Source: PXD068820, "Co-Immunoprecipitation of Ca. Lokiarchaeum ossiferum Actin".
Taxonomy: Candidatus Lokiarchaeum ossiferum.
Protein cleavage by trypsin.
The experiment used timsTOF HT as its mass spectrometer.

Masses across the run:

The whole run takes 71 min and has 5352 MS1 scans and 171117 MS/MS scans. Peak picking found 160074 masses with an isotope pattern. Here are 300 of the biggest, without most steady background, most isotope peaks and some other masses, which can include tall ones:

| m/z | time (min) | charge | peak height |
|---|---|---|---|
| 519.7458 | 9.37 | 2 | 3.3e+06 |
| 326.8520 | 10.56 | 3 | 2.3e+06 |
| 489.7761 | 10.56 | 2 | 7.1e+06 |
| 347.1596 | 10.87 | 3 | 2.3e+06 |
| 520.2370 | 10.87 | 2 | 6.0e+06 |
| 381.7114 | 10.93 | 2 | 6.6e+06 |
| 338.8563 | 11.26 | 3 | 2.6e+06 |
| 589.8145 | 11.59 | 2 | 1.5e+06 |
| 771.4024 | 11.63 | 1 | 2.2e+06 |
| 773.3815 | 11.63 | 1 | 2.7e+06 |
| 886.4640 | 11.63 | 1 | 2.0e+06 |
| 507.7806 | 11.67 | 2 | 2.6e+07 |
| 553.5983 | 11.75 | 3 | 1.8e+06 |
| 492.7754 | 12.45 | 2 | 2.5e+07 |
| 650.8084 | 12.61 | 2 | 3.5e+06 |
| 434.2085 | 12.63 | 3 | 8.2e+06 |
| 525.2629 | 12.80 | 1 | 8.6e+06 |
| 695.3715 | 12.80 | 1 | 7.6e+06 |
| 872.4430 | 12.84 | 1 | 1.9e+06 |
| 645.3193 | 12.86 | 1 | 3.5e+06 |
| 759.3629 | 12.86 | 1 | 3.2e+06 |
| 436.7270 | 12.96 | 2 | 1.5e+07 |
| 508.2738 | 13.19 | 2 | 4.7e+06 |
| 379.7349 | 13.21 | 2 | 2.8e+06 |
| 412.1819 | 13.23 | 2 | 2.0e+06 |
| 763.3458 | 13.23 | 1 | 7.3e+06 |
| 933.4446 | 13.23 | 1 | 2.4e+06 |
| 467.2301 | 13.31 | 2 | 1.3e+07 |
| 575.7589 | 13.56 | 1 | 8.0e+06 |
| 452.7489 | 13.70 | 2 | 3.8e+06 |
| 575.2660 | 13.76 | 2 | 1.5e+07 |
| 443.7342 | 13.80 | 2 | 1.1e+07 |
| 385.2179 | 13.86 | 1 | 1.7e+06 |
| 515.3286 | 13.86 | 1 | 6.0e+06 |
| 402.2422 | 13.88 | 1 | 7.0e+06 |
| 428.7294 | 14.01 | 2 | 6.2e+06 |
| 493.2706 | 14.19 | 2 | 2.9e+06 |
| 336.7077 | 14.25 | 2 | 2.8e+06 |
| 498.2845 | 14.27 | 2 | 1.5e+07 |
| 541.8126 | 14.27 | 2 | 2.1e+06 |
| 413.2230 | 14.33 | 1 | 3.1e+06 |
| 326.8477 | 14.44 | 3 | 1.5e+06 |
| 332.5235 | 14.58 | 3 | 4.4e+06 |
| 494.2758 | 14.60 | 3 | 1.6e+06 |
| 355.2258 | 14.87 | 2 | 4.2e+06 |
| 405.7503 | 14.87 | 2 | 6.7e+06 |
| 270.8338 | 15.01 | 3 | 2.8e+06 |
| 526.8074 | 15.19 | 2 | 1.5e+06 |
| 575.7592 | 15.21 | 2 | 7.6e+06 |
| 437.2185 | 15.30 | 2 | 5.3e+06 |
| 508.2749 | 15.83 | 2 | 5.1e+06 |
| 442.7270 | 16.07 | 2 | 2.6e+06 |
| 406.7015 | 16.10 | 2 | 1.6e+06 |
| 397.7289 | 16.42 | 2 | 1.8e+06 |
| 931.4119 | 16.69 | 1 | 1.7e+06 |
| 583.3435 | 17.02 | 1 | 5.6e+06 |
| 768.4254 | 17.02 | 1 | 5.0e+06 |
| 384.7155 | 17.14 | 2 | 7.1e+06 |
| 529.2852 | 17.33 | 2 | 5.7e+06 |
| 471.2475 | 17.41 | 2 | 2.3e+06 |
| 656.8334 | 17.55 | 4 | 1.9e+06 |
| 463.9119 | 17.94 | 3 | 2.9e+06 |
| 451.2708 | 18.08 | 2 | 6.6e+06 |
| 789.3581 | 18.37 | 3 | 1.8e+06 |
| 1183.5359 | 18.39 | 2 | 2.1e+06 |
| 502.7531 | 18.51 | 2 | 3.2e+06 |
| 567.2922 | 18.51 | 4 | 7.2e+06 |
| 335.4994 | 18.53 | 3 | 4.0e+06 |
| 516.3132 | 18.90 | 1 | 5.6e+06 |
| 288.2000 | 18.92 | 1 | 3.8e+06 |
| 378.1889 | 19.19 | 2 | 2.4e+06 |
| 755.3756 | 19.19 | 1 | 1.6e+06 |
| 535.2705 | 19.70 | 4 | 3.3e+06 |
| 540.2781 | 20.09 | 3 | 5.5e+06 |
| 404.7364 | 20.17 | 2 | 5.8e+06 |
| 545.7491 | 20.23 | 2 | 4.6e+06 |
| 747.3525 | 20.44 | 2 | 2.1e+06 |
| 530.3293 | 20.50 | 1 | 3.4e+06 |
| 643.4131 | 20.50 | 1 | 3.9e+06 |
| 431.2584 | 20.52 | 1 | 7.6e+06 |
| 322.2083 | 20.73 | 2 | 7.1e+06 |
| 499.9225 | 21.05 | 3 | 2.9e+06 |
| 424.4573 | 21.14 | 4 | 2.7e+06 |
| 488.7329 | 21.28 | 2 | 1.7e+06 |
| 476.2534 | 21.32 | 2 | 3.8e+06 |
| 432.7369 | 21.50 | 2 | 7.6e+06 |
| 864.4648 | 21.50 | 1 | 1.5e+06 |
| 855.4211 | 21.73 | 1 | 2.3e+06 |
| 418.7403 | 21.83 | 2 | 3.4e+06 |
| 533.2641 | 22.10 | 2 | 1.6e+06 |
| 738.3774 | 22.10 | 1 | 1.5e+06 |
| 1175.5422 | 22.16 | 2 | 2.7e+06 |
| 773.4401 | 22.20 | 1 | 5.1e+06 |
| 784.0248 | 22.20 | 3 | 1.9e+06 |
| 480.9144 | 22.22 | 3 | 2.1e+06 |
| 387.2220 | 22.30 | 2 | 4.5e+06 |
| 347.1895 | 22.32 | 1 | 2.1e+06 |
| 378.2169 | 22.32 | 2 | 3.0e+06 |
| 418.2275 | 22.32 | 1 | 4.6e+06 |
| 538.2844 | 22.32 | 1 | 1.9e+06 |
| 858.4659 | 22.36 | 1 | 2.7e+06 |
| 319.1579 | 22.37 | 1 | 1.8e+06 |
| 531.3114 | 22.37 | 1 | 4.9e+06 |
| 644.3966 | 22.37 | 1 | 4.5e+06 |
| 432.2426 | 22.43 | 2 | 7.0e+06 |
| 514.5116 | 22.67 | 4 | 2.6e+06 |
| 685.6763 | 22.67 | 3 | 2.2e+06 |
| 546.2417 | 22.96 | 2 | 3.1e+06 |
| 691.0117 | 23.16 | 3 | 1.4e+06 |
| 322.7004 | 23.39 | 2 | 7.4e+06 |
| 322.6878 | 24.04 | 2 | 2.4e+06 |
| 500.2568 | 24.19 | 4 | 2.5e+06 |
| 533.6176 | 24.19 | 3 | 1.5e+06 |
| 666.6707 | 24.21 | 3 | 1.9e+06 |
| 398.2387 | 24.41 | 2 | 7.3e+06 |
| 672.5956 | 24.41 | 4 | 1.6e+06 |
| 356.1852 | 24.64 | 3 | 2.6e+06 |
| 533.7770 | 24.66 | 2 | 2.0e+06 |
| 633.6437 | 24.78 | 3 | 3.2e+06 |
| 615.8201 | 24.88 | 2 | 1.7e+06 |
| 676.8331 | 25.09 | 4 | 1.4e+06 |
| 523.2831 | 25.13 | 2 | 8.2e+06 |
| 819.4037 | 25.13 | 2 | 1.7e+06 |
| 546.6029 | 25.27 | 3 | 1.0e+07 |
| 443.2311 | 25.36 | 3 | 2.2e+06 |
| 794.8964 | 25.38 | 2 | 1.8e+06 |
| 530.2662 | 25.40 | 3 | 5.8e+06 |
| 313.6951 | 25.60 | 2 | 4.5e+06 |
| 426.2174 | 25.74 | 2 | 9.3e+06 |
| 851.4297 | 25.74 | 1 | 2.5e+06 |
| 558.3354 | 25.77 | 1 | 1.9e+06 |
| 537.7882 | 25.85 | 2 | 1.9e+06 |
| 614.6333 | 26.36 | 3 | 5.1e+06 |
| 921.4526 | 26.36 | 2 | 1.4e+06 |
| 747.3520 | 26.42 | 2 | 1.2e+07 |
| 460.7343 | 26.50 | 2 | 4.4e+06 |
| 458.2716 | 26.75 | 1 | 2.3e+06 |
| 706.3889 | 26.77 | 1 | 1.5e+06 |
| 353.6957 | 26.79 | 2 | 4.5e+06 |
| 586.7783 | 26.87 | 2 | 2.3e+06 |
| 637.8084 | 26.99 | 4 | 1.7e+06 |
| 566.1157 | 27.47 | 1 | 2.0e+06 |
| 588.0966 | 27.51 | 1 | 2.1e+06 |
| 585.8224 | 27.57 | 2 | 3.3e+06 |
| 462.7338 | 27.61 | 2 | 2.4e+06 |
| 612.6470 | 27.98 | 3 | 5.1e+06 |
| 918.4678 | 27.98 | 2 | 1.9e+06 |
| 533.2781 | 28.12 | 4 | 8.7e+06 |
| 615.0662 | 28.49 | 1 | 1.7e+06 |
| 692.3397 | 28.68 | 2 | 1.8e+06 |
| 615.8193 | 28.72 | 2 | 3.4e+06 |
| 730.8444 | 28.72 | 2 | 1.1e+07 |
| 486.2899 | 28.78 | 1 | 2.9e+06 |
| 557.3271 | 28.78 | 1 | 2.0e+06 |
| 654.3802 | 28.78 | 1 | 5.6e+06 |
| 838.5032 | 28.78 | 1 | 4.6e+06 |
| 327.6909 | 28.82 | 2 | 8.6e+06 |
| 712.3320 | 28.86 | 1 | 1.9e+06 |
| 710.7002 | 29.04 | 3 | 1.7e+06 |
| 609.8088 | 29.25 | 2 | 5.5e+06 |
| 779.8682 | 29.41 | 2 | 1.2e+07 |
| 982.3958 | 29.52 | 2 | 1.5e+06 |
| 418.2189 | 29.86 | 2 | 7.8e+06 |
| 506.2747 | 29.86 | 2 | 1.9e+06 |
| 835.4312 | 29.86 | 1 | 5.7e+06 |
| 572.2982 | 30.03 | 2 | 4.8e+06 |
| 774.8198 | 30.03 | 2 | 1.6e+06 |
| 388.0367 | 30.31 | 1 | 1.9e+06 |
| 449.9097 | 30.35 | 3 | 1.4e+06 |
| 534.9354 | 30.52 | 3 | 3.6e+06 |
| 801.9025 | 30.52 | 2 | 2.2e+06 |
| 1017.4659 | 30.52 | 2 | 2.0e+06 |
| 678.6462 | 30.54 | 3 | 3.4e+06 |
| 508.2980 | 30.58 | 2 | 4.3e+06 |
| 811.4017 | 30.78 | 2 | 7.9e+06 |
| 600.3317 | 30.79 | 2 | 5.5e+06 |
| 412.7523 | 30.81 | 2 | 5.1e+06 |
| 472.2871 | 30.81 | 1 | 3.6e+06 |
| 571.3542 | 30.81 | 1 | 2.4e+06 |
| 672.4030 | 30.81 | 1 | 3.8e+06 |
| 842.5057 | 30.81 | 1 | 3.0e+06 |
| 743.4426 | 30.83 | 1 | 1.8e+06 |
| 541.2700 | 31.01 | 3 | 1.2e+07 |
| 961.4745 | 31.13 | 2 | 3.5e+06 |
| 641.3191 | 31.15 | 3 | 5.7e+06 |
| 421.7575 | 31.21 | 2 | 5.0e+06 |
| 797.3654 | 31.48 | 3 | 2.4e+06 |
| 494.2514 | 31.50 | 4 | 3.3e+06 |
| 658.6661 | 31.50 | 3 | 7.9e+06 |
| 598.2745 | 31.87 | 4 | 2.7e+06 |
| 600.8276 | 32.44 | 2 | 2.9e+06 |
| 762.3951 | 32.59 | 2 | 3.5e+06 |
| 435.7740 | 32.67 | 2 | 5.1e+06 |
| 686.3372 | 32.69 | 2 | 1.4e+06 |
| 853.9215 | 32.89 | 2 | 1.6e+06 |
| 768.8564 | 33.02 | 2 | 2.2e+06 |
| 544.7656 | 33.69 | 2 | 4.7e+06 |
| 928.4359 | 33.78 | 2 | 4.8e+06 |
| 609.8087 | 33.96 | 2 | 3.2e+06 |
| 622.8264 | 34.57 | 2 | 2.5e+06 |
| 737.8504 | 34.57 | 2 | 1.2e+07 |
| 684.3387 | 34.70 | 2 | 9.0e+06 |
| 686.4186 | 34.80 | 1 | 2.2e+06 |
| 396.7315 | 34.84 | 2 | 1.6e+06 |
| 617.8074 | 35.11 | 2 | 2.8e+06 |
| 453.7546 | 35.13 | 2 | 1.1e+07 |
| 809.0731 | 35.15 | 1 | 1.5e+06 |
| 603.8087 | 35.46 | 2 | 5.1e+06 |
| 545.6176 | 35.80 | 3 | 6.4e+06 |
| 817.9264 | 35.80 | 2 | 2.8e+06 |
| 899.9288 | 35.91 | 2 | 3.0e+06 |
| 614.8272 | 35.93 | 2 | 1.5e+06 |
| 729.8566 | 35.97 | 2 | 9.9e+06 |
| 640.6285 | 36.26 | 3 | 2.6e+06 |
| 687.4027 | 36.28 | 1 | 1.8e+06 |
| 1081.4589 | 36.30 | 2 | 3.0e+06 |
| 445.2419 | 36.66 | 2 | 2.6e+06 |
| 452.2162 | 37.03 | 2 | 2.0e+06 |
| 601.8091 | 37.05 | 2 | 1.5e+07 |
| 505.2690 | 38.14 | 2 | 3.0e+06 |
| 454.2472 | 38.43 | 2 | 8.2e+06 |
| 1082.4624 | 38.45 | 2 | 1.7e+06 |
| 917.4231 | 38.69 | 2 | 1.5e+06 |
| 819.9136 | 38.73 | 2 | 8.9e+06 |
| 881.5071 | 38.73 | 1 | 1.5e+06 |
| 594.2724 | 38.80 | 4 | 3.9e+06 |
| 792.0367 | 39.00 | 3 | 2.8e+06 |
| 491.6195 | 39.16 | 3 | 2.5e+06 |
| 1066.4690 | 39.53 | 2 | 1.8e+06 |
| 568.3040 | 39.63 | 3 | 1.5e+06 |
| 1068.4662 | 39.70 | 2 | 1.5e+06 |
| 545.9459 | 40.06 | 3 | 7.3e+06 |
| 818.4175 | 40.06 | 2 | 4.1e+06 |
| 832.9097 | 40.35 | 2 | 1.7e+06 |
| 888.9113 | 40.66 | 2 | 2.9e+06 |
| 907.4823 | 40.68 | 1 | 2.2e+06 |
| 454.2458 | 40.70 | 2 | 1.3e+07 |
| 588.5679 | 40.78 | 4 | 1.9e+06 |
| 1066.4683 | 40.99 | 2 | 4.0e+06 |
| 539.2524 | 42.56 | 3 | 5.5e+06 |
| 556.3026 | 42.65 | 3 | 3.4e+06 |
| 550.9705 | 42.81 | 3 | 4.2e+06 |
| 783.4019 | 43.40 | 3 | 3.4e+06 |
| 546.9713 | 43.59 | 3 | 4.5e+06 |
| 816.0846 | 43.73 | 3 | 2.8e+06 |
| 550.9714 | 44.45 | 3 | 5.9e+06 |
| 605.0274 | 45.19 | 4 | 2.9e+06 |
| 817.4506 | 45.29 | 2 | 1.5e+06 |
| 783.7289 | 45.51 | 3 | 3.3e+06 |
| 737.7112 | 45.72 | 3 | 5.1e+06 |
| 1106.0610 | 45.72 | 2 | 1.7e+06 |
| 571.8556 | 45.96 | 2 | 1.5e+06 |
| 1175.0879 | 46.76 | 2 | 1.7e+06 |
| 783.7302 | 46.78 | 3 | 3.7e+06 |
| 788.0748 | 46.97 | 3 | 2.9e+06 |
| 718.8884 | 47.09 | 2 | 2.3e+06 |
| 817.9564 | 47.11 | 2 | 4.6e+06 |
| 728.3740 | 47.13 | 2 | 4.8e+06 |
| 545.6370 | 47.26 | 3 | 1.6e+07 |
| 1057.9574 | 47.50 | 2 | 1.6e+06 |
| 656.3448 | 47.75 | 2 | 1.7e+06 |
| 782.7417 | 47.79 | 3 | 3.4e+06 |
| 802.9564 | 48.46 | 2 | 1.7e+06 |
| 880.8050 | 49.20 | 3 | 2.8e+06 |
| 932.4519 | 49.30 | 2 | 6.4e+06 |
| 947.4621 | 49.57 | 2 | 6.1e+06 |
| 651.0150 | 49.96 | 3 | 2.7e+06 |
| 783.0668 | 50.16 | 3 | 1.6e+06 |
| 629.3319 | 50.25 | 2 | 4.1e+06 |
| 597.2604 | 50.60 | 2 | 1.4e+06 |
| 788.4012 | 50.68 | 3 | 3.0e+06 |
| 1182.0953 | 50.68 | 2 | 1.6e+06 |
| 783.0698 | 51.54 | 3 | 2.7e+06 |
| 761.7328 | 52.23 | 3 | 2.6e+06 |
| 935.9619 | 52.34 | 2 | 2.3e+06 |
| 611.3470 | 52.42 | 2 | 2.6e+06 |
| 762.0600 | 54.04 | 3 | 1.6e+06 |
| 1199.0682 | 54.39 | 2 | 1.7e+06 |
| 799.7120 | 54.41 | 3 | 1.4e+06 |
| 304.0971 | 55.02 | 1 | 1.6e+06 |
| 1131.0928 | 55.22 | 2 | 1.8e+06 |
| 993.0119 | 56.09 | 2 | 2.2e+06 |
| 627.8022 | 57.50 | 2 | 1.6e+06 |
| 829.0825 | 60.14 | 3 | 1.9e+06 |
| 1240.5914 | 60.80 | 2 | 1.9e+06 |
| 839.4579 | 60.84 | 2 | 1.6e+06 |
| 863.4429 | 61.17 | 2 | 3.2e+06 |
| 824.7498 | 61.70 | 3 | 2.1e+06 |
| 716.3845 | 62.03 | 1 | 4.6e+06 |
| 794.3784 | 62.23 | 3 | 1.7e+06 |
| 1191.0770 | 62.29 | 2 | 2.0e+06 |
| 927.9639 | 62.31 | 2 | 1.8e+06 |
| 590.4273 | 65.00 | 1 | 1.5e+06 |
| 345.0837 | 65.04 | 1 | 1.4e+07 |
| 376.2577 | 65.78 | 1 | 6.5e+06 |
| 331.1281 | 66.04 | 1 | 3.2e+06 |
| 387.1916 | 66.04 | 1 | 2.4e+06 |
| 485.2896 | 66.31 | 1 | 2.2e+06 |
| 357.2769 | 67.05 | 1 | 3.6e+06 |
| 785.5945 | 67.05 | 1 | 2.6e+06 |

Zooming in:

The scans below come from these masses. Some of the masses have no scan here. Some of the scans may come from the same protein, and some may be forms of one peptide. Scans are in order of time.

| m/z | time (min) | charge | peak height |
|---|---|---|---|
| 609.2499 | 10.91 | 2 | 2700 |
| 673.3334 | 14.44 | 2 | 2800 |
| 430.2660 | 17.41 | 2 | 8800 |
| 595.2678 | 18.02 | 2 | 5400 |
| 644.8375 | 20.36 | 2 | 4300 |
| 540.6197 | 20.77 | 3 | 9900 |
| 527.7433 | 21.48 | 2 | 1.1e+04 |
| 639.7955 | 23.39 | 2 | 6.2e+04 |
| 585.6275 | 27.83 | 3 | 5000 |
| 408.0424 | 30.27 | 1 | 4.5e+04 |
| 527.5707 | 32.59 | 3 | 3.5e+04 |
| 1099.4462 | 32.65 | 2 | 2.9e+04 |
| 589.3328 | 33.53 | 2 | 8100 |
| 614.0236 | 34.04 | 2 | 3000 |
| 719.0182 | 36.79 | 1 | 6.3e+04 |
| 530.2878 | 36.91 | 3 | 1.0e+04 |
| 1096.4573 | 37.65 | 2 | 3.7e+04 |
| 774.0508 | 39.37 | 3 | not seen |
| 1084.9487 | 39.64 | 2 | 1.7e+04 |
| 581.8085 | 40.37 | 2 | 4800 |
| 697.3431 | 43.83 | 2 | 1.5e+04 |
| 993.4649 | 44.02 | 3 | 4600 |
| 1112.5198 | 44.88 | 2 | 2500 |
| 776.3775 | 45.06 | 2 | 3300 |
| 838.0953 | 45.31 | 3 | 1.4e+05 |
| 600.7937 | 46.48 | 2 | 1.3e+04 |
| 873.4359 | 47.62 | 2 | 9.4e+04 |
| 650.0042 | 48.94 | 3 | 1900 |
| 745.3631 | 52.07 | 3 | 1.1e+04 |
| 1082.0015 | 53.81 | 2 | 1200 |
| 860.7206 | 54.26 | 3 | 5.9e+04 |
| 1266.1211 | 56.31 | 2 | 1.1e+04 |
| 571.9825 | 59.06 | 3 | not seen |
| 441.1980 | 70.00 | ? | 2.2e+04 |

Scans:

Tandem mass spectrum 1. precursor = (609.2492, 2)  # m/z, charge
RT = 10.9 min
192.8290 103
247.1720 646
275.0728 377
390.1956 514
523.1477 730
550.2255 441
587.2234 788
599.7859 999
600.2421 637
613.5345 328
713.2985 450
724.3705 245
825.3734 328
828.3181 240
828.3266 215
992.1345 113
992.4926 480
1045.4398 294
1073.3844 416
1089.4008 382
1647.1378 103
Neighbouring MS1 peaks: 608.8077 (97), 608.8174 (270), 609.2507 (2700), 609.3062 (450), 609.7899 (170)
Match: KTC(cam)DYC(cam)NEK (prob. 0.99)
Interpreted peaks: y3 +NEK at 390.20 | y4 +C(cam) at 550.23 | y5 +Y at 713.30 | y6 +D at 828.32 | y8 +TC(cam) at 1089.40 | prec-H2O++ at 600.24

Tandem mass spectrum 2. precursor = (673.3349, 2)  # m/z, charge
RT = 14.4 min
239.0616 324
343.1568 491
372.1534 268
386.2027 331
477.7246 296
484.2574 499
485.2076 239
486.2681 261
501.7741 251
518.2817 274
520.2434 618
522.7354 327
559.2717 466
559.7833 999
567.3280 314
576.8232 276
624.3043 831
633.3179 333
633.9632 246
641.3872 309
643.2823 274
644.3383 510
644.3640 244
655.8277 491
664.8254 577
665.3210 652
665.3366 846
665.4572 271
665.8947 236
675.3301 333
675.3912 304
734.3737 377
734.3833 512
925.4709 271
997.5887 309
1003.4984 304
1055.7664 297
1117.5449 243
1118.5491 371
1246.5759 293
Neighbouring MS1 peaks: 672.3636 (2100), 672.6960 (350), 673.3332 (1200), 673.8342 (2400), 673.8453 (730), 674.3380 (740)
Match: VEGGQEIDQDKK (prob. 0.90)
Interpreted peaks: y4 at 518.28 | y5 +D at 633.32 | y8 +QEI at 1003.50 | y10 +GG at 1117.54 | y10++ at 559.27 | y11 +E at 1246.58 | b4 at 343.16 | prec-NH3++ at 664.83 | prec-NH3++ isotope at 665.32

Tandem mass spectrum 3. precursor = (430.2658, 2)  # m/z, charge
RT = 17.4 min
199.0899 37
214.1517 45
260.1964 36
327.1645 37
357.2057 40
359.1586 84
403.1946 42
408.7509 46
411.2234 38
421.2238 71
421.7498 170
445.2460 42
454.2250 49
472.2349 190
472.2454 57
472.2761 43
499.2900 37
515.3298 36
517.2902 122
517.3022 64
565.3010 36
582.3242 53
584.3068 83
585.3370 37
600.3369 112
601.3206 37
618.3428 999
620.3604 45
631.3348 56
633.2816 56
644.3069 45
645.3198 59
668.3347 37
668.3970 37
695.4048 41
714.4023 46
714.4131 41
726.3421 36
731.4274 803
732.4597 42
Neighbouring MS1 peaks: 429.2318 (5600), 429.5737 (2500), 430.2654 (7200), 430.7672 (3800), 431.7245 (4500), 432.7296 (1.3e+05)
Match: KLTEQLK (prob. 0.99)
Interpreted peaks: y2 +LK at 260.20 | y4 +EQ at 517.30 | y5 +T at 618.34 | y6 +L at 731.43 | b4 at 472.28 | b5 +Q at 600.34 | y4-H2O at 499.29 | y5-NH3 at 601.32 | y6-NH3 at 714.40 | b5-H2O at 582.32 | b6-H2O at 695.40 | prec-NH3++ at 421.75 | int. TEQ at 359.16

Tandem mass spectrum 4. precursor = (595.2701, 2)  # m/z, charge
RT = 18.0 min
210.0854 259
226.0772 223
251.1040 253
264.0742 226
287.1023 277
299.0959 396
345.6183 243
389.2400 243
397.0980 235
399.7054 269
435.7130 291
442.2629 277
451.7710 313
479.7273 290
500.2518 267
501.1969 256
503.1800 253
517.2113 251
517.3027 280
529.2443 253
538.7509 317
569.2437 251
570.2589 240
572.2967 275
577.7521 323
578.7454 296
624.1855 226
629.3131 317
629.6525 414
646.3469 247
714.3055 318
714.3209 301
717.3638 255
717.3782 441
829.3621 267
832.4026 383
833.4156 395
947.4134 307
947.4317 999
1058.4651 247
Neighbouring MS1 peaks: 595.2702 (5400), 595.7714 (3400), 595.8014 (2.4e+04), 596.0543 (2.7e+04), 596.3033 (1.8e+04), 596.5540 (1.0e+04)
Match: NQDDAEQLEK (prob. 0.99)
Interpreted peaks: y3 +LEK at 389.24 | y4 +Q at 517.30 | y5 +E at 646.35 | y6 +A at 717.38 | y7 +D at 832.40 | y8 +D at 947.43 | y5-NH3 at 629.31 | y9-NH3 at 1058.47 | y9-H2O++ at 529.24

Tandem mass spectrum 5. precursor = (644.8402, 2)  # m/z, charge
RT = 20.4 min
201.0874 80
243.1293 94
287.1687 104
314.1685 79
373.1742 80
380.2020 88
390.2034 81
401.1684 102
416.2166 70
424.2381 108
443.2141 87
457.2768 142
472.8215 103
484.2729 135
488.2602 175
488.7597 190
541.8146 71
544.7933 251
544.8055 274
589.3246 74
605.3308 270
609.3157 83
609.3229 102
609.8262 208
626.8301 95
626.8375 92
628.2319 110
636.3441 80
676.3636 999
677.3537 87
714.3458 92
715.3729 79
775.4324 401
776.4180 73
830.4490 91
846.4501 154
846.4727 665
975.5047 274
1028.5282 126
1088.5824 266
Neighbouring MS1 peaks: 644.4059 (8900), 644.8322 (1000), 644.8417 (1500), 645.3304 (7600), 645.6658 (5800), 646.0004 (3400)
Match: AELEAVASKQDK (prob. 0.99)
Interpreted peaks: y3 +QDK at 390.20 | y5 +SK at 605.33 | y6 +A at 676.36 | y7 +V at 775.43 | y8 +A at 846.47 | y9 +E at 975.50 | y9++ at 488.26 | y10 +L at 1088.58 | y10++ at 544.81 | y11++ +E at 609.32 | b2 +AE at 201.09 | b3 +L at 314.17 | b4 +E at 443.21 | y3-NH3 at 373.17 | y9++ isotope at 488.76

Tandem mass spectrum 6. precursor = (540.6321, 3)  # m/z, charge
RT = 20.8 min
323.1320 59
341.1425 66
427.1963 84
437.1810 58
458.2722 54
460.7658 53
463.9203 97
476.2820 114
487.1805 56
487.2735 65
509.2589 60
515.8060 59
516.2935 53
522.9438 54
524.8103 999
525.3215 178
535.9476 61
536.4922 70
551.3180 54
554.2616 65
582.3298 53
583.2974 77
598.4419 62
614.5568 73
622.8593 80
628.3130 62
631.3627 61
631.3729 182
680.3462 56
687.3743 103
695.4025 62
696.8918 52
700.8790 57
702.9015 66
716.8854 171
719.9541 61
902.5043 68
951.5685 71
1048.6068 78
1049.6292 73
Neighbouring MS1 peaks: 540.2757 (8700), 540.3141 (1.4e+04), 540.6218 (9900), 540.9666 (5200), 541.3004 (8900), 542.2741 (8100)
Match: ETQNVPESHPIIKK (prob. 0.90)
Interpreted peaks: y8 at 951.57 | y8++ at 476.28 | y9 +P at 1048.61 | y9++ at 524.81 | y11++ +NV at 631.36 | y12++ +Q at 695.40 | y9-H2O++ at 515.81 | y9-NH3++ at 516.29 | y11-NH3++ at 622.86 | b3-H2O at 341.14 | b5-H2O at 554.26

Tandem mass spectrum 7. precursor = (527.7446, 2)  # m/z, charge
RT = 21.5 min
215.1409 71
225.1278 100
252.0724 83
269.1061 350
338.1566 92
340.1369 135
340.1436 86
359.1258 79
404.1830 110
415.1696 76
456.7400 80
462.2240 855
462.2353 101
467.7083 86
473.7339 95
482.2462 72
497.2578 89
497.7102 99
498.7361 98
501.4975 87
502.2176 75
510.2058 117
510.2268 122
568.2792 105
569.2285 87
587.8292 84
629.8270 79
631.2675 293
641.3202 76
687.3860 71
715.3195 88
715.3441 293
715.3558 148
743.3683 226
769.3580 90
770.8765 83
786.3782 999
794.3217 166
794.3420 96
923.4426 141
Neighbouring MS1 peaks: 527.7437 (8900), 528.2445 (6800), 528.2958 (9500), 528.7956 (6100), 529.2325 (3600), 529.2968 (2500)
Match: MHAFSGYNK (prob. 0.99)
Interpreted peaks: y5 at 568.28 | y6 +F at 715.34 | y7 +A at 786.38 | y8 +H at 923.44 | y8++ at 462.22 | b2 +MH at 269.11 | b3 +A at 340.14 | b6 +FSG at 631.27 | b7 +Y at 794.32 | y7-NH3 at 769.36

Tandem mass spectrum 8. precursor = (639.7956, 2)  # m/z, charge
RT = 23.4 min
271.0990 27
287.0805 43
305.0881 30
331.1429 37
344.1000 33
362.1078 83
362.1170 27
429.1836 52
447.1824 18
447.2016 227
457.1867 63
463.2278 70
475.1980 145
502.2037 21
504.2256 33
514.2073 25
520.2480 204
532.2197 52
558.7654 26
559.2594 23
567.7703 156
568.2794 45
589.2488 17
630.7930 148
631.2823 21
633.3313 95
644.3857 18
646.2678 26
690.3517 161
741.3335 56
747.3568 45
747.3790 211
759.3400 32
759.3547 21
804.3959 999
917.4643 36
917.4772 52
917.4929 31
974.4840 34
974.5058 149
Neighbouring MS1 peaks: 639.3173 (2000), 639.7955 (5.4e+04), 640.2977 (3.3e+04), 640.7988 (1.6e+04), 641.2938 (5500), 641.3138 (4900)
Match: GSC(cam)GIGGGIGGGSSR (prob. 0.99)
Interpreted peaks: y5 at 463.23 | y6 +G at 520.25 | y7 +I at 633.33 | y8 +G at 690.35 | y9 +G at 747.38 | y10 +G at 804.40 | y11 +I at 917.48 | y12 +G at 974.51 | y13++ +C(cam) at 567.77 | b3 +GSC(cam) at 305.09 | b4 +G at 362.12 | b5 +I at 475.20 | b6 +G at 532.22 | b7 +G at 589.25 | b8 +G at 646.27 | b9 +I at 759.34 | y13-H2O++ at 558.77 | y13-NH3++ at 559.26 | b3-H2O at 287.08 | b4-H2O at 344.10 | b5-H2O at 457.19 | b6-H2O at 514.21 | b9-H2O at 741.33 | a5 at 447.20 | a6 at 504.23 | prec-H2O++ at 630.79 | prec-NH3++ at 631.28 | int. C(cam)GI at 331.14

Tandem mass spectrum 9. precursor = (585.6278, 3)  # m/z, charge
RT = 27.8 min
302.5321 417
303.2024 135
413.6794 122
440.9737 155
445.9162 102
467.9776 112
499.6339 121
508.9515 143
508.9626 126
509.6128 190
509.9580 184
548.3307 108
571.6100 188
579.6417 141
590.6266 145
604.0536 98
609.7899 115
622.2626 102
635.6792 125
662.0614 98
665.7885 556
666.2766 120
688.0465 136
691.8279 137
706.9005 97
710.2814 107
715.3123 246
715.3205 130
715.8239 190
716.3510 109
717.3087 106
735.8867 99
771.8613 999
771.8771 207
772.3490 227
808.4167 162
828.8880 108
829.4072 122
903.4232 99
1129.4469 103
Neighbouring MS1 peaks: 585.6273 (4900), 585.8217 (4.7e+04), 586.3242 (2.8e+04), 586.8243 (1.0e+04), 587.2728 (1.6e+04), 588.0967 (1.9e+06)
Match: VLIVC(cam)GHC(cam)GEQQAVGK (prob. 0.90)
Interpreted peaks: y3 +VGK at 303.20 | y12++ at 665.79 | y13++ +V at 715.32 | y14++ +I at 771.86 | y13++ isotope at 715.82

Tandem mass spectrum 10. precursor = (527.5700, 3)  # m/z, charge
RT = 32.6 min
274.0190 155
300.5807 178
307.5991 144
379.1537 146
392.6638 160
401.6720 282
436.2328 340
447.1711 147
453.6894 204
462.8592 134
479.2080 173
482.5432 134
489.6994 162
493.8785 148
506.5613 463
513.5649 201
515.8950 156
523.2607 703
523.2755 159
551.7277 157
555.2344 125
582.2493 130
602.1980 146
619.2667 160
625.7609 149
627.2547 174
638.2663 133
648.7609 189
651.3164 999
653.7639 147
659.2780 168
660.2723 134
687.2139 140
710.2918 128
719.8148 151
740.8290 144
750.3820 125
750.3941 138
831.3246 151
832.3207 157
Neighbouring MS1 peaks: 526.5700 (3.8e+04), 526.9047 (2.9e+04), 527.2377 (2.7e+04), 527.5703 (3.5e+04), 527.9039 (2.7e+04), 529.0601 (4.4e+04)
Match: not identified

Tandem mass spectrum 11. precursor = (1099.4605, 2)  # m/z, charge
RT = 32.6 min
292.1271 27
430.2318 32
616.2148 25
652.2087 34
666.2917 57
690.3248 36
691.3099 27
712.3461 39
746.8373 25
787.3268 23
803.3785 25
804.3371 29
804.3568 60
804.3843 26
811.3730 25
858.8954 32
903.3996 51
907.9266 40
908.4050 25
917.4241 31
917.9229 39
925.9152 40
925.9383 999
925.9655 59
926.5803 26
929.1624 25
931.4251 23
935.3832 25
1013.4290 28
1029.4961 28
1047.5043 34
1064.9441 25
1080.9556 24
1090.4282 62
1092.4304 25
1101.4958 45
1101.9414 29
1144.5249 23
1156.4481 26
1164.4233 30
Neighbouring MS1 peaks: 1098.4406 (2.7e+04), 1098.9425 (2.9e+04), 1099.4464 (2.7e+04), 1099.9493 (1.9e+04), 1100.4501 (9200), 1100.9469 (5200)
Match: no confident match

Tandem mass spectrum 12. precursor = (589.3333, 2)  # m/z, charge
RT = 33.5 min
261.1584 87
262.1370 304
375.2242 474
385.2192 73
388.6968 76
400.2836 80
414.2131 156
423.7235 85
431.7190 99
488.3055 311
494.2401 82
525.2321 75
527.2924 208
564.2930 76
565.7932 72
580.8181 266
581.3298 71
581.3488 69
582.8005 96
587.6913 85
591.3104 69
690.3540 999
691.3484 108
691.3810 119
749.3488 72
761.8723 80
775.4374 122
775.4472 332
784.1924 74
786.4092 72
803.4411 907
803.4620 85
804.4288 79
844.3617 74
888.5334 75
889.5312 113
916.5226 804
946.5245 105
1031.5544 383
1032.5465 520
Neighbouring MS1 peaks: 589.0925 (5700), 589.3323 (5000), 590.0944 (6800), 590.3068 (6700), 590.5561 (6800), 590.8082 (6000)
Match: RQEIYILDK (prob. 0.99)
Interpreted peaks: y2 +DK at 262.14 | y3 +L at 375.22 | y4 +I at 488.31 | b3 +RQE at 414.21 | b4 +I at 527.29 | b5 +Y at 690.35 | b6 +I at 803.44 | b7 +L at 916.52 | b8 +D at 1031.55 | b6-NH3 at 786.41 | a6 at 775.45 | a7 at 888.53 | prec-NH3++ at 580.82

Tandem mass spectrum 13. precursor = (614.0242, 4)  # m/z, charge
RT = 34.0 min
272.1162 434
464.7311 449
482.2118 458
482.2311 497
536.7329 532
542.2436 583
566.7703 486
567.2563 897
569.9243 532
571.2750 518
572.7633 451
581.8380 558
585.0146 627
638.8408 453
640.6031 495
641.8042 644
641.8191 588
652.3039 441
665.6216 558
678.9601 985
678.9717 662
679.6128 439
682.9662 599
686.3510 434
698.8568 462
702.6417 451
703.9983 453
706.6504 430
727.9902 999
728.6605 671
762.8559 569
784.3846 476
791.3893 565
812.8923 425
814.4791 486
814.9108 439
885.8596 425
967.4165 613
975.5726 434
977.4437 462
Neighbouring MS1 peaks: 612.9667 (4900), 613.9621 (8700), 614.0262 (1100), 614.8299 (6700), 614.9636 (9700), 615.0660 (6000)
Match: not identified

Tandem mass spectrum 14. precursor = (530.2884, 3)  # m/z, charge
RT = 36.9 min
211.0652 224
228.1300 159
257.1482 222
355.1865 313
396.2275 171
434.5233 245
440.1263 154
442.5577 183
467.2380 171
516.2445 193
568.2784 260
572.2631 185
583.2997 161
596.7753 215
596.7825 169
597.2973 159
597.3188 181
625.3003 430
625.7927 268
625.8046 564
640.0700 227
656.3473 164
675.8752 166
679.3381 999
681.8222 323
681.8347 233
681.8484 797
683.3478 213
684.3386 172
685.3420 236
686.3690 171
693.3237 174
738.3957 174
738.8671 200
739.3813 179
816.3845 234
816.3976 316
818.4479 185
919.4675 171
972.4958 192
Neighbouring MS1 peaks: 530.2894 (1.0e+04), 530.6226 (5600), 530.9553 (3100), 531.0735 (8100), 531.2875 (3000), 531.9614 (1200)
Match: IIIGGYGVHPGSAYGK (prob. 0.99)
Interpreted peaks: y7 at 679.34 | y8 +H at 816.40 | y10 +GV at 972.50 | y11++ +Y at 568.28 | y12++ +G at 596.78 | y13++ +G at 625.30 | y14++ +I at 681.85 | y15++ +I at 738.40 | y13++ isotope at 625.80

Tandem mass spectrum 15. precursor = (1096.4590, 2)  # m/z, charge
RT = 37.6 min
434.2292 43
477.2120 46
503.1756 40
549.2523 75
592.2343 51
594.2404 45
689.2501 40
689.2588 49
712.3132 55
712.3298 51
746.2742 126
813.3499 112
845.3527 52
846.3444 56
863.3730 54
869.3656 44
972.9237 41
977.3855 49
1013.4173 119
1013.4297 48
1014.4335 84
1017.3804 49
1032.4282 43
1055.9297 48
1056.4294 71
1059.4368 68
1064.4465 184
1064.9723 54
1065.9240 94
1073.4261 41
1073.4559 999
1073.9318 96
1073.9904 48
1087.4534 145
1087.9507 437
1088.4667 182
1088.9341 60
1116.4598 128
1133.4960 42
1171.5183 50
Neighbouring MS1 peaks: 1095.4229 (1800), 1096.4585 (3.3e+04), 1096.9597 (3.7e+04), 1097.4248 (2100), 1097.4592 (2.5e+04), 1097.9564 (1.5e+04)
Match: QYANDNGVDSEWTYDDATK (prob. 0.75); something unlisted (prob. 0.25)
Interpreted peaks: y4 at 434.23 | y5 +D at 549.25 | y6 +Y at 712.31 | y7 +T at 813.35 | y18++ at 1032.43 | b4 at 477.21 | b5 +D at 592.23 | b9 at 977.39 | b10 +S at 1064.45 | b6-NH3 at 689.25 | b7-NH3 at 746.27 | b8-NH3 at 845.35 | prec-H2O++ at 1087.45 | prec-NH3++ at 1087.95

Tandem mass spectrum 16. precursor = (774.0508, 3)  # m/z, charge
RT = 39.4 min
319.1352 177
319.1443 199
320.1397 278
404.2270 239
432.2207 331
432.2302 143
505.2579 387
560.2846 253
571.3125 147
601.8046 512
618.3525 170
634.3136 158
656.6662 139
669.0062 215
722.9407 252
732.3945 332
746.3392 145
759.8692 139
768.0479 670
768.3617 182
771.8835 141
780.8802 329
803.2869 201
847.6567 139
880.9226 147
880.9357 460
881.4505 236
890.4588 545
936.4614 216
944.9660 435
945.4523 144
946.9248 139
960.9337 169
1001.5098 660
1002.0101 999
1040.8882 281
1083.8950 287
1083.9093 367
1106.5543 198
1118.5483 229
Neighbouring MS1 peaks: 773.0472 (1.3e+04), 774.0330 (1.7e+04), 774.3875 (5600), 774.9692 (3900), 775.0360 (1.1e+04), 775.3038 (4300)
Match: NGFIQSLKDDPSQSANLSAEAK (prob. 0.40); something unlisted (prob. 0.60)
Interpreted peaks: y5 at 505.26 | y6 +L at 618.35 | y7 +N at 732.39 | y9 +SA at 890.46 | y12++ +PSQ at 601.80 | y15++ +KDD at 780.88 | y17++ +SL at 880.94 | y18++ +Q at 944.97 | y19++ +I at 1001.51 | b3 +NGF at 319.14 | b4 +I at 432.22 | b5 +Q at 560.28 | b10 at 1118.55 | y15-H2O++ at 771.88 | y18-NH3++ at 936.46 | a4 at 404.23 | prec-H2O+++ at 768.05 | y19++ isotope at 1002.01

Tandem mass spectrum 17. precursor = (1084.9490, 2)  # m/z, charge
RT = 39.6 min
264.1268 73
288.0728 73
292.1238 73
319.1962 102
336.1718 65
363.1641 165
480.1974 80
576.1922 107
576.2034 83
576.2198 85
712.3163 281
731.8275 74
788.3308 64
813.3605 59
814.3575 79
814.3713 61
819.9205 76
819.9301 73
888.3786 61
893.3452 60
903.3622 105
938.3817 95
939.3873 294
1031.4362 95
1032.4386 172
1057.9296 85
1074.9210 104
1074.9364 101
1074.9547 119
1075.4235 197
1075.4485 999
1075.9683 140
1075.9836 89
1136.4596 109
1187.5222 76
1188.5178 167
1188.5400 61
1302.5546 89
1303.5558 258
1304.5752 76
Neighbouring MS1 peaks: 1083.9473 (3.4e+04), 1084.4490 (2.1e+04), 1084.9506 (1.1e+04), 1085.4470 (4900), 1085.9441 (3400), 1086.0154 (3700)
Match: no peptide assigned

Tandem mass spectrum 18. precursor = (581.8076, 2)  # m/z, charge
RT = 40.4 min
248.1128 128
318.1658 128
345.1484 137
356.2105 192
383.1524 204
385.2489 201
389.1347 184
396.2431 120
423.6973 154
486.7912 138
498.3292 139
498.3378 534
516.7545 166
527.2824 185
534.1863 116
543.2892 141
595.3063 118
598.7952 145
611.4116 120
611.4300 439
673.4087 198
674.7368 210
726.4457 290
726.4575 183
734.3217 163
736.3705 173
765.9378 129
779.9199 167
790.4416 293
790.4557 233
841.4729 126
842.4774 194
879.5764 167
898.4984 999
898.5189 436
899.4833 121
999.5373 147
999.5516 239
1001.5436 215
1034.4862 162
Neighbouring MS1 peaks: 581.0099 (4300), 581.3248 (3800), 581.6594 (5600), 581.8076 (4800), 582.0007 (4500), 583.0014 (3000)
Match: YTGDDIILPR (prob. 0.99)
Interpreted peaks: y3 +LPR at 385.25 | y4 +I at 498.34 | y5 +I at 611.43 | y6 +D at 726.45 | y7 +D at 841.47 | y8 +G at 898.50 | y9 +T at 999.55 | b5-H2O at 534.19

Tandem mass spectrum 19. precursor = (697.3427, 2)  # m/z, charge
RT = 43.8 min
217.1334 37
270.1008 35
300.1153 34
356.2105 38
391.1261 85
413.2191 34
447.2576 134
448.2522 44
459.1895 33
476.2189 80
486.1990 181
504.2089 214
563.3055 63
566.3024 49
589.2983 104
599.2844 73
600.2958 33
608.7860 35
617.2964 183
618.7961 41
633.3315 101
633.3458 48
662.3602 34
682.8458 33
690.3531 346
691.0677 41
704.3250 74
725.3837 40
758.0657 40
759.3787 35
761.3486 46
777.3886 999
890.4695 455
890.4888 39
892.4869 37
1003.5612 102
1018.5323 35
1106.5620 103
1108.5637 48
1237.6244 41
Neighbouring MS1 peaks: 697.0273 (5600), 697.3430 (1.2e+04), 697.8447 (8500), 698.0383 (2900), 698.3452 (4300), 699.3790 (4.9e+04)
Match: DEFKLDDQQVR as its M+1 isotope (prob. 0.30); something unlisted (prob. 0.70)
Interpreted peaks: b5 at 633.33 | y9-NH3++ at 566.30

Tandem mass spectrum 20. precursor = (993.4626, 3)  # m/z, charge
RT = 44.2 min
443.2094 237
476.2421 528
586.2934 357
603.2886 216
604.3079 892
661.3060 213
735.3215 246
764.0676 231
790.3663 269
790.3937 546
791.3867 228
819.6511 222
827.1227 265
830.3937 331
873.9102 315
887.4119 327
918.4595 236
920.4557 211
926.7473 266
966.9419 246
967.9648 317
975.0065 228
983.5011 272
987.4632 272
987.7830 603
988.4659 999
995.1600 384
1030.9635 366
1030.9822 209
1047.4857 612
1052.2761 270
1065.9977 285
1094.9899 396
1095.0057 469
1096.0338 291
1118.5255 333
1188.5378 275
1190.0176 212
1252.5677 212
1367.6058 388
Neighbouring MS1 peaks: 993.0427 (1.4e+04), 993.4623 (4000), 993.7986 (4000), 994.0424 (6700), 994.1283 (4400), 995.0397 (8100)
Match: ALEEYELNKDPEDLSNAEQWQETAR (prob. 0.99)
Interpreted peaks: y4 at 476.24 | y5 +Q at 604.31 | y6 +W at 790.39 | y7 +Q at 918.46 | y8 +E at 1047.49 | y9 +A at 1118.53 | y15++ at 887.41 | y18++ +NKD at 1066.00 | b4 at 443.21 | b6 +YE at 735.32 | b10++ at 603.29 | b14++ at 830.39 | b15++ +S at 873.91 | b18++ +NAE at 1030.96 | b19++ +Q at 1094.99 | y5-H2O at 586.29 | b10-NH3 at 1188.54 | prec-H2O+++ at 987.46 | prec-NH3+++ at 987.78

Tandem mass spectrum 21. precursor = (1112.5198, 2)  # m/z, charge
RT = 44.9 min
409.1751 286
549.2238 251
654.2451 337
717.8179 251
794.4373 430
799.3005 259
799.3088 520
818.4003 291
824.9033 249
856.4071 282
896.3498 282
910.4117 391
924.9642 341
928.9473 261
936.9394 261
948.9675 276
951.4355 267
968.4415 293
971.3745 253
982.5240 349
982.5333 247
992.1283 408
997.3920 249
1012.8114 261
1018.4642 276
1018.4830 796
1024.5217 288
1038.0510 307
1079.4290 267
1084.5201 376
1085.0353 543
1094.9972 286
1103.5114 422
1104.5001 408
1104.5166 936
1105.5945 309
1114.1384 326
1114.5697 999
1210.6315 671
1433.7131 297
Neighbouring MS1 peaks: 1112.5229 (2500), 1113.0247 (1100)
Match: TSYGSSSENTVETSASALTGFK (prob. 0.90)
Interpreted peaks: y8 at 794.44 | y10 +TS at 982.52 | y12 +VE at 1210.63 | y19++ at 936.94 | y20++ +Y at 1018.48 | b4 at 409.18 | b8 at 799.31 | y17-NH3++ at 856.41 | b10-NH3 at 997.39 | prec-H2O++ at 1103.51

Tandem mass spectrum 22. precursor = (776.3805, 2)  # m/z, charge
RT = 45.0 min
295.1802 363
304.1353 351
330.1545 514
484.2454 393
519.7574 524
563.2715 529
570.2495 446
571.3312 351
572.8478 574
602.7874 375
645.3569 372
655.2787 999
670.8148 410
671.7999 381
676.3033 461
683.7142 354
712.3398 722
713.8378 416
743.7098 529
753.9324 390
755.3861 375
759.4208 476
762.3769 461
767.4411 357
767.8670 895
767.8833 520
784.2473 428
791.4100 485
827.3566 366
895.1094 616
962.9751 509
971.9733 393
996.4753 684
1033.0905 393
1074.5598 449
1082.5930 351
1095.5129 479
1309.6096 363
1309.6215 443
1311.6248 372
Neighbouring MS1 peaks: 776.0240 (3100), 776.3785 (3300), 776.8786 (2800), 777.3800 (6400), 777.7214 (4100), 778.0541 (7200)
Match: KNPDTSFSAFYFK (prob. 0.90)
Interpreted peaks: y6 at 762.38 | y8 +SF at 996.48 | y11 +PDT at 1309.61 | y12++ +N at 712.34 | b10 at 1095.51 | prec-NH3++ at 767.87

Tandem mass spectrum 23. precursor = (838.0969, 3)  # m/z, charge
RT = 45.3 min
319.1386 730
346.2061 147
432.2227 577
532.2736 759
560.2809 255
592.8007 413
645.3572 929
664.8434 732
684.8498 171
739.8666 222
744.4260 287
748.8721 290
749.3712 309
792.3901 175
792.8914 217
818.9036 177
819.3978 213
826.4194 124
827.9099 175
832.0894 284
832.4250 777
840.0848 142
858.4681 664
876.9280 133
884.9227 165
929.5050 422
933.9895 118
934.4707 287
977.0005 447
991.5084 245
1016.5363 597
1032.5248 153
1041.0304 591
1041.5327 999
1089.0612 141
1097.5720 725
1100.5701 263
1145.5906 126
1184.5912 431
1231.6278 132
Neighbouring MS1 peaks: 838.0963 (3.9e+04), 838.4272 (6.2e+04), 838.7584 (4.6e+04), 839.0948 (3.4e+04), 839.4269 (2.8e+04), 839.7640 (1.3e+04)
Match: no confident match

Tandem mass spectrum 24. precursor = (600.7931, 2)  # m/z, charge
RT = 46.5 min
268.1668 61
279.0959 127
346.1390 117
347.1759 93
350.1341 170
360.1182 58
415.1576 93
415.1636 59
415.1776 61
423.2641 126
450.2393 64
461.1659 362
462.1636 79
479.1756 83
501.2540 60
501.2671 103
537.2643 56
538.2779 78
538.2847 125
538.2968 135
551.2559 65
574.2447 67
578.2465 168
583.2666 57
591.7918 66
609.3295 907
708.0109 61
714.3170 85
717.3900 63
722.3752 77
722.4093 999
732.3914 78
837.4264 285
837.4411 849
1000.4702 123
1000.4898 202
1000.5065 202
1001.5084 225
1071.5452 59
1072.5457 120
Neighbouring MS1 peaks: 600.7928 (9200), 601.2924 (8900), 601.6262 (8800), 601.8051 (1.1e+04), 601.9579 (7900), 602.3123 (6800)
Match: EAYDLADYIK (prob. 0.99)
Interpreted peaks: y3 +YIK at 423.26 | y4 +D at 538.28 | y5 +A at 609.33 | y6 +L at 722.41 | y7 +D at 837.44 | y8 +Y at 1000.51 | y9 +A at 1071.55 | b4 at 479.18 | b3-H2O at 346.14 | b4-H2O at 461.17 | prec-H2O++ at 591.79 | y8 isotope at 1001.51

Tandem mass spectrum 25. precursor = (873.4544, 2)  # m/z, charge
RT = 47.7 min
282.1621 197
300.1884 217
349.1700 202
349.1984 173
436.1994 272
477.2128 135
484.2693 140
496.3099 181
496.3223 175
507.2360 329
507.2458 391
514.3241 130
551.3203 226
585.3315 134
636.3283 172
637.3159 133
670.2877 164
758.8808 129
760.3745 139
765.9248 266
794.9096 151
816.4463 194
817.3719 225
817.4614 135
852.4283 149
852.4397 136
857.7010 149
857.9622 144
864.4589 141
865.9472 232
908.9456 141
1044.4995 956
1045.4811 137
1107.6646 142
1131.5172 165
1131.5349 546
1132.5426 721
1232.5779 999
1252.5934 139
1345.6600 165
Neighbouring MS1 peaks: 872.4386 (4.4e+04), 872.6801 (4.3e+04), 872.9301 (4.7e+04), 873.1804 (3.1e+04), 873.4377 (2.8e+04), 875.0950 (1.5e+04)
Match: IVSTLTSGGLFYASDSK (prob. 0.99)
Interpreted peaks: y3 +DSK at 349.17 | y4 +S at 436.20 | y5 +A at 507.24 | y7 +FY at 817.37 | y10 +GGL at 1044.50 | y11 +S at 1131.53 | y12 +T at 1232.58 | y13 +L at 1345.66 | b3 +IVS at 300.19 | b5 +TL at 514.32 | b9 at 816.45 | b5-H2O at 496.31 | y11 isotope at 1132.54

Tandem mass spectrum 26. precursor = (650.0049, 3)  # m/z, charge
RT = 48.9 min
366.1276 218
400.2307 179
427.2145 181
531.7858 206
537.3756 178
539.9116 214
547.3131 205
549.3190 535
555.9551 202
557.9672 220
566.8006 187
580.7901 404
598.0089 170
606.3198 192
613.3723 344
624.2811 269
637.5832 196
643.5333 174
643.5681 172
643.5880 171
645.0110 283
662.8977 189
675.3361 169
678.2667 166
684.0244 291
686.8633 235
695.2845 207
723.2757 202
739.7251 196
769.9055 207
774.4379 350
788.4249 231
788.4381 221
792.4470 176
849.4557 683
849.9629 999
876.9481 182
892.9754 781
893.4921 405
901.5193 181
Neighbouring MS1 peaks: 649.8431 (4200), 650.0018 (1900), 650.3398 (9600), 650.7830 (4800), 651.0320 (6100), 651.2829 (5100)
Match: YSDEEVKPVIIDWGVAK (prob. 0.99)
Interpreted peaks: y6 at 675.34 | y7 +I at 788.42 | y8 +I at 901.52 | y10++ +PV at 549.32 | y11++ +K at 613.37 | y12++ +V at 662.90 | y15++ +DEE at 849.46 | y16++ +S at 892.98 | b3 +YSD at 366.13 | b6 +EEV at 723.28 | b10++ at 580.79 | a6 at 695.28 | y15++ isotope at 849.96

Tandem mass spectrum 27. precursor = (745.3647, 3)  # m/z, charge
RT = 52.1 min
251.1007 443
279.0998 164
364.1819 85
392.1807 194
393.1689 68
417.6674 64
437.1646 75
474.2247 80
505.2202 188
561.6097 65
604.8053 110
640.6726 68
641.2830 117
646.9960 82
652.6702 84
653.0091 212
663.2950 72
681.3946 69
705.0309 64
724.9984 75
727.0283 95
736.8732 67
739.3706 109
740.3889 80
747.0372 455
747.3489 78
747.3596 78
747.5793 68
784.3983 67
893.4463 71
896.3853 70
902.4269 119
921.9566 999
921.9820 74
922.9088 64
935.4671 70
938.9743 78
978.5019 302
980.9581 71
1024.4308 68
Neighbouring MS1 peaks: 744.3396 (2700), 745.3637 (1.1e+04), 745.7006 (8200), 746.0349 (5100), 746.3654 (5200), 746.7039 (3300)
Match: DYIGTDLIHTDGTTLLGADDK (prob. 0.60); something unlisted (prob. 0.40)
Interpreted peaks: y5 at 505.22 | y17++ at 893.45 | y18++ +G at 921.96 | y19++ +I at 978.50 | y19+++ at 652.67 | b2 +DY at 279.10 | b3 +I at 392.18 | a2 at 251.10 | a3 at 364.18 | prec-H2O+++ at 739.37

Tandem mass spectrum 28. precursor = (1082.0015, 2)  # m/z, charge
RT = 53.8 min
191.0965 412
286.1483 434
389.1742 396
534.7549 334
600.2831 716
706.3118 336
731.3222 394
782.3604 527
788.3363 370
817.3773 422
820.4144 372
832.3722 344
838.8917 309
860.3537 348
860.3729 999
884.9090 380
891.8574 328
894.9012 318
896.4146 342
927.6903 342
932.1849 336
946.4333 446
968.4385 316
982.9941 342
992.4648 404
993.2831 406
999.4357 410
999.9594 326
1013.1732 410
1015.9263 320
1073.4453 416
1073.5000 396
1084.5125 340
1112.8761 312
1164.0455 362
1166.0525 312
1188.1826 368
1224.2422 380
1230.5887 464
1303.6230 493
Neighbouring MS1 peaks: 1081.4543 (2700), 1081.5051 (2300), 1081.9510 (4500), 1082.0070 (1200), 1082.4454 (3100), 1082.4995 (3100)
Match: DLEEIMEPLGEC(cam)SAISNQK (prob. 0.25); something unlisted (prob. 0.75)
Interpreted peaks: y12 at 1303.62 | y14++ +ME at 782.36 | y15++ +I at 838.89 | b5 at 600.28 | b6 +M at 731.32 | b7 +E at 860.37 | y16-NH3++ at 894.90 | a7 at 832.37 | prec-NH3++ at 1073.50

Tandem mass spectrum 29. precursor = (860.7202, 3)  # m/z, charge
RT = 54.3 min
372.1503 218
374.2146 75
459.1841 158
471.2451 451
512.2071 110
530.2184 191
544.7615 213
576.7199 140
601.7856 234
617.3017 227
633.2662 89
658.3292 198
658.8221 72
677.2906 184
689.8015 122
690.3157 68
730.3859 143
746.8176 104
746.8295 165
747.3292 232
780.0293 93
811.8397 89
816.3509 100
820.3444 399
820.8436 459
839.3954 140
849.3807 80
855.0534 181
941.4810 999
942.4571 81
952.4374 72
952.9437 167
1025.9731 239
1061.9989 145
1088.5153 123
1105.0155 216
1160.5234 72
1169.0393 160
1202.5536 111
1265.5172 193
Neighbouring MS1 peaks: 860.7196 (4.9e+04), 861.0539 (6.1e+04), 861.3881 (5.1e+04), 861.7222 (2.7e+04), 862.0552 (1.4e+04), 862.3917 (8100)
Match: not identified

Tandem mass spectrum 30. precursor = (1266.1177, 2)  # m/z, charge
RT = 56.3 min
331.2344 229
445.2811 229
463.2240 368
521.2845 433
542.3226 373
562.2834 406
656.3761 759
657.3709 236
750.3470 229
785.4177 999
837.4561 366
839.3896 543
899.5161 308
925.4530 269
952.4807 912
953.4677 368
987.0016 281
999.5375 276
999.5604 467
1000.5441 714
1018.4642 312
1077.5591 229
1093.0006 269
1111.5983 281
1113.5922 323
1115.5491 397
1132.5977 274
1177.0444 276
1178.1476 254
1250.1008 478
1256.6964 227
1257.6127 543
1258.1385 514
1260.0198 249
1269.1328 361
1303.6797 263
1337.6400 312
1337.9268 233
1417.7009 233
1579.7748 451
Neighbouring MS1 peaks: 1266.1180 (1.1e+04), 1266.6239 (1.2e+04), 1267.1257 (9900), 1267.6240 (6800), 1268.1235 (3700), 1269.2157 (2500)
Match: VYDALNYLYNSSETIENPNLAK (prob. 0.99)
Interpreted peaks: y3 +LAK at 331.23 | y4 +N at 445.28 | y5 +P at 542.32 | y6 +N at 656.38 | y7 +E at 785.42 | y9 +TI at 999.54 | y14 at 1579.77 | y19++ at 1077.56 | b5 at 562.28 | b7 +NY at 839.39 | b8 +L at 952.48 | b9 +Y at 1115.55 | prec-NH3++ at 1257.61 | int. YDAL at 463.22

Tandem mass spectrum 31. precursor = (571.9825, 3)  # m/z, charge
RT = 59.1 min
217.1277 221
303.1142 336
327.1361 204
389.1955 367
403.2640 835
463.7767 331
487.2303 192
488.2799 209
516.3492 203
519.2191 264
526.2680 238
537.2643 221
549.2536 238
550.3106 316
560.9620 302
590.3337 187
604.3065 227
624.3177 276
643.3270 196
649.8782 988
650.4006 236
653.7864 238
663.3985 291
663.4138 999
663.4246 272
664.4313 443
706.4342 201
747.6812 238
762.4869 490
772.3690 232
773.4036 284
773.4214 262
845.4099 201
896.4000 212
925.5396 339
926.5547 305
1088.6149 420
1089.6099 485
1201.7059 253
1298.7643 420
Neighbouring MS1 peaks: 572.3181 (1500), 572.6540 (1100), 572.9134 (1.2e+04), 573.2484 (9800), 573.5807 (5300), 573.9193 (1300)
Match: MGNLPLYYVFIAGKK (prob. 0.99)
Interpreted peaks: y4 at 403.26 | y5 +I at 516.35 | y6 +F at 663.41 | y7 +V at 762.49 | y8 +Y at 925.54 | y9 +Y at 1088.61 | y10 +L at 1201.71 | y11 +P at 1298.76 | y11++ at 649.88 | y12++ +L at 706.43 | b3 +MGN at 303.11 | b7-NH3 at 772.37 | int. YY at 327.14 | y9 isotope at 1089.61

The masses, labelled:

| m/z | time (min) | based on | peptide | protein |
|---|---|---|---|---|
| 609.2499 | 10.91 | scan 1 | KTC(cam)DYC(cam)NEK | VWA domain-containing protein (A0ABY6HKT9) |
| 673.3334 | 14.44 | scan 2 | VEGGQEIDQDKK | VWA domain-containing protein (A0ABY6HKT9) |
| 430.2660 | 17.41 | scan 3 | KLTEQLK | Transcription elongation factor Elf1 like protein (A0ABY6HQY0) |
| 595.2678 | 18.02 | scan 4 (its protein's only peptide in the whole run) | NQDDAEQLEK | Leucine--tRNA ligase (A0ABY6HMU5) (rests on one peptide) |
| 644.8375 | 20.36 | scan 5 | AELEAVASKQDK | Uncharacterized protein (A0ABY6HXX8) |
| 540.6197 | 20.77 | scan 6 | ETQNVPESHPIIKK | Serine/threonine-protein kinase PknD (A0ABY6HN43) |
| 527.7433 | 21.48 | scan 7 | MHAFSGYNK | Uncharacterized protein (A0ABY6HXX8) |
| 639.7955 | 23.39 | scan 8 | GSC(cam)GIGGGIGGGSSR | KRT14 of Homo sapiens (or a close relative), a contaminant |
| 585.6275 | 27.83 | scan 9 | VLIVC(cam)GHC(cam)GEQQAVGK | Transcription elongation factor Elf1 like protein (A0ABY6HQY0) |
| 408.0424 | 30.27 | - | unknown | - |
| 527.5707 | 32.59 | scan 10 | unknown | - |
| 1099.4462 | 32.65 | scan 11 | unknown | - |
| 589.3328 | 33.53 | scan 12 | RQEIYILDK | FUZ/MON1/HPS1 first Longin domain-containing protein (A0ABY6HY22) |
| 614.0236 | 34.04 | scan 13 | unknown | - |
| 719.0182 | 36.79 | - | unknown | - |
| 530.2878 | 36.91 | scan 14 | IIIGGYGVHPGSAYGK | Peptidase T (A0ABY6HLJ0) |
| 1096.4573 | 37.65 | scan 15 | QYANDNGVDSEWTYDDATK (uncertain) | - |
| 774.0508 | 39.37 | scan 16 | NGFIQSLKDDPSQSANLSAEAK (only a guess) | - |
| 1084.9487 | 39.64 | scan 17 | unknown | - |
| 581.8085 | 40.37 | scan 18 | YTGDDIILPR | Peptidase T (A0ABY6HLJ0) |
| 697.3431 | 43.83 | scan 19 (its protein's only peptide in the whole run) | DEFKLDDQQVR as its M+1 isotope (only a guess) | Uncharacterized protein (A0ABY6HRV0), if the peptide is right (rests on one peptide) |
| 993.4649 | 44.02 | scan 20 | ALEEYELNKDPEDLSNAEQWQETAR | Transcription elongation factor Elf1 like protein (A0ABY6HQY0) |
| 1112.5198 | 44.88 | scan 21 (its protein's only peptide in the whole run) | TSYGSSSENTVETSASALTGFK | VCBS repeat-containing protein (A0ABY6I147) (rests on one peptide) |
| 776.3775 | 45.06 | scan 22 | KNPDTSFSAFYFK | VWA domain-containing protein (A0ABY6HKT9) |
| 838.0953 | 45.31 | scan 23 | unknown | - |
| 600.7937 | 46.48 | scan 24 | EAYDLADYIK | Uncharacterized protein (A0ABY6HXX8) |
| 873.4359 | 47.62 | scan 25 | IVSTLTSGGLFYASDSK | VWA domain-containing protein (A0ABY6HKT9) |
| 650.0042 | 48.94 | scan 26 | YSDEEVKPVIIDWGVAK | Serine/threonine-protein kinase PknD (A0ABY6HN43) |
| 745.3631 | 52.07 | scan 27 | DYIGTDLIHTDGTTLLGADDK (uncertain) | Peptidase T (A0ABY6HLJ0), if the peptide is right |
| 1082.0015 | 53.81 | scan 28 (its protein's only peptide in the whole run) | DLEEIMEPLGEC(cam)SAISNQK (only a guess) | Uncharacterized protein (A0ABY6HVX4), if the peptide is right (rests on one peptide) |
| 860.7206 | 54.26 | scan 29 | unknown | - |
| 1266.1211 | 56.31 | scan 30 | VYDALNYLYNSSETIENPNLAK | Serine/threonine-protein kinase PknD (A0ABY6HN43) |
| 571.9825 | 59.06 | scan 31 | MGNLPLYYVFIAGKK | FUZ/MON1/HPS1 first Longin domain-containing protein (A0ABY6HY22) |
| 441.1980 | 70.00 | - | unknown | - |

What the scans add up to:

- Scans 1, 2, 22 and 25: 4 peptides of VWA domain-containing protein (NEF87_000413, A0ABY6HKT9). These scans cover residues 39-51, 161-177, 197-208 and 234-242 of its 452 residues.
- Scans 3, 9 and 20: 3 peptides of Transcription elongation factor Elf1 like protein (NEF87_002200, A0ABY6HQY0). These scans cover residues 42-57, 117-141 and 149-155 of its 206 residues.
- Scans 5, 7 and 24: 3 peptides of Uncharacterized protein (NEF87_004662, A0ABY6HXX8). These scans cover residues 212-223, 297-305 and 381-390 of its 431 residues.
- Scans 6, 26 and 30: 3 peptides of Serine/threonine-protein kinase PknD (NEF87_001219, A0ABY6HN43). These scans cover residues 140-153, 352-368 and 477-498 of its 640 residues.
- Scans 12 and 31: 2 peptides of FUZ/MON1/HPS1 first Longin domain-containing protein (NEF87_004714, A0ABY6HY22). These scans cover residues 4-12 and 69-83 of its 135 residues.
- Scans 14 and 18: 2 peptides of Peptidase T (NEF87_000670, A0ABY6HLJ0). These scans cover residues 102-111 and 221-236 of its 414 residues. Scan 27 may belong here too.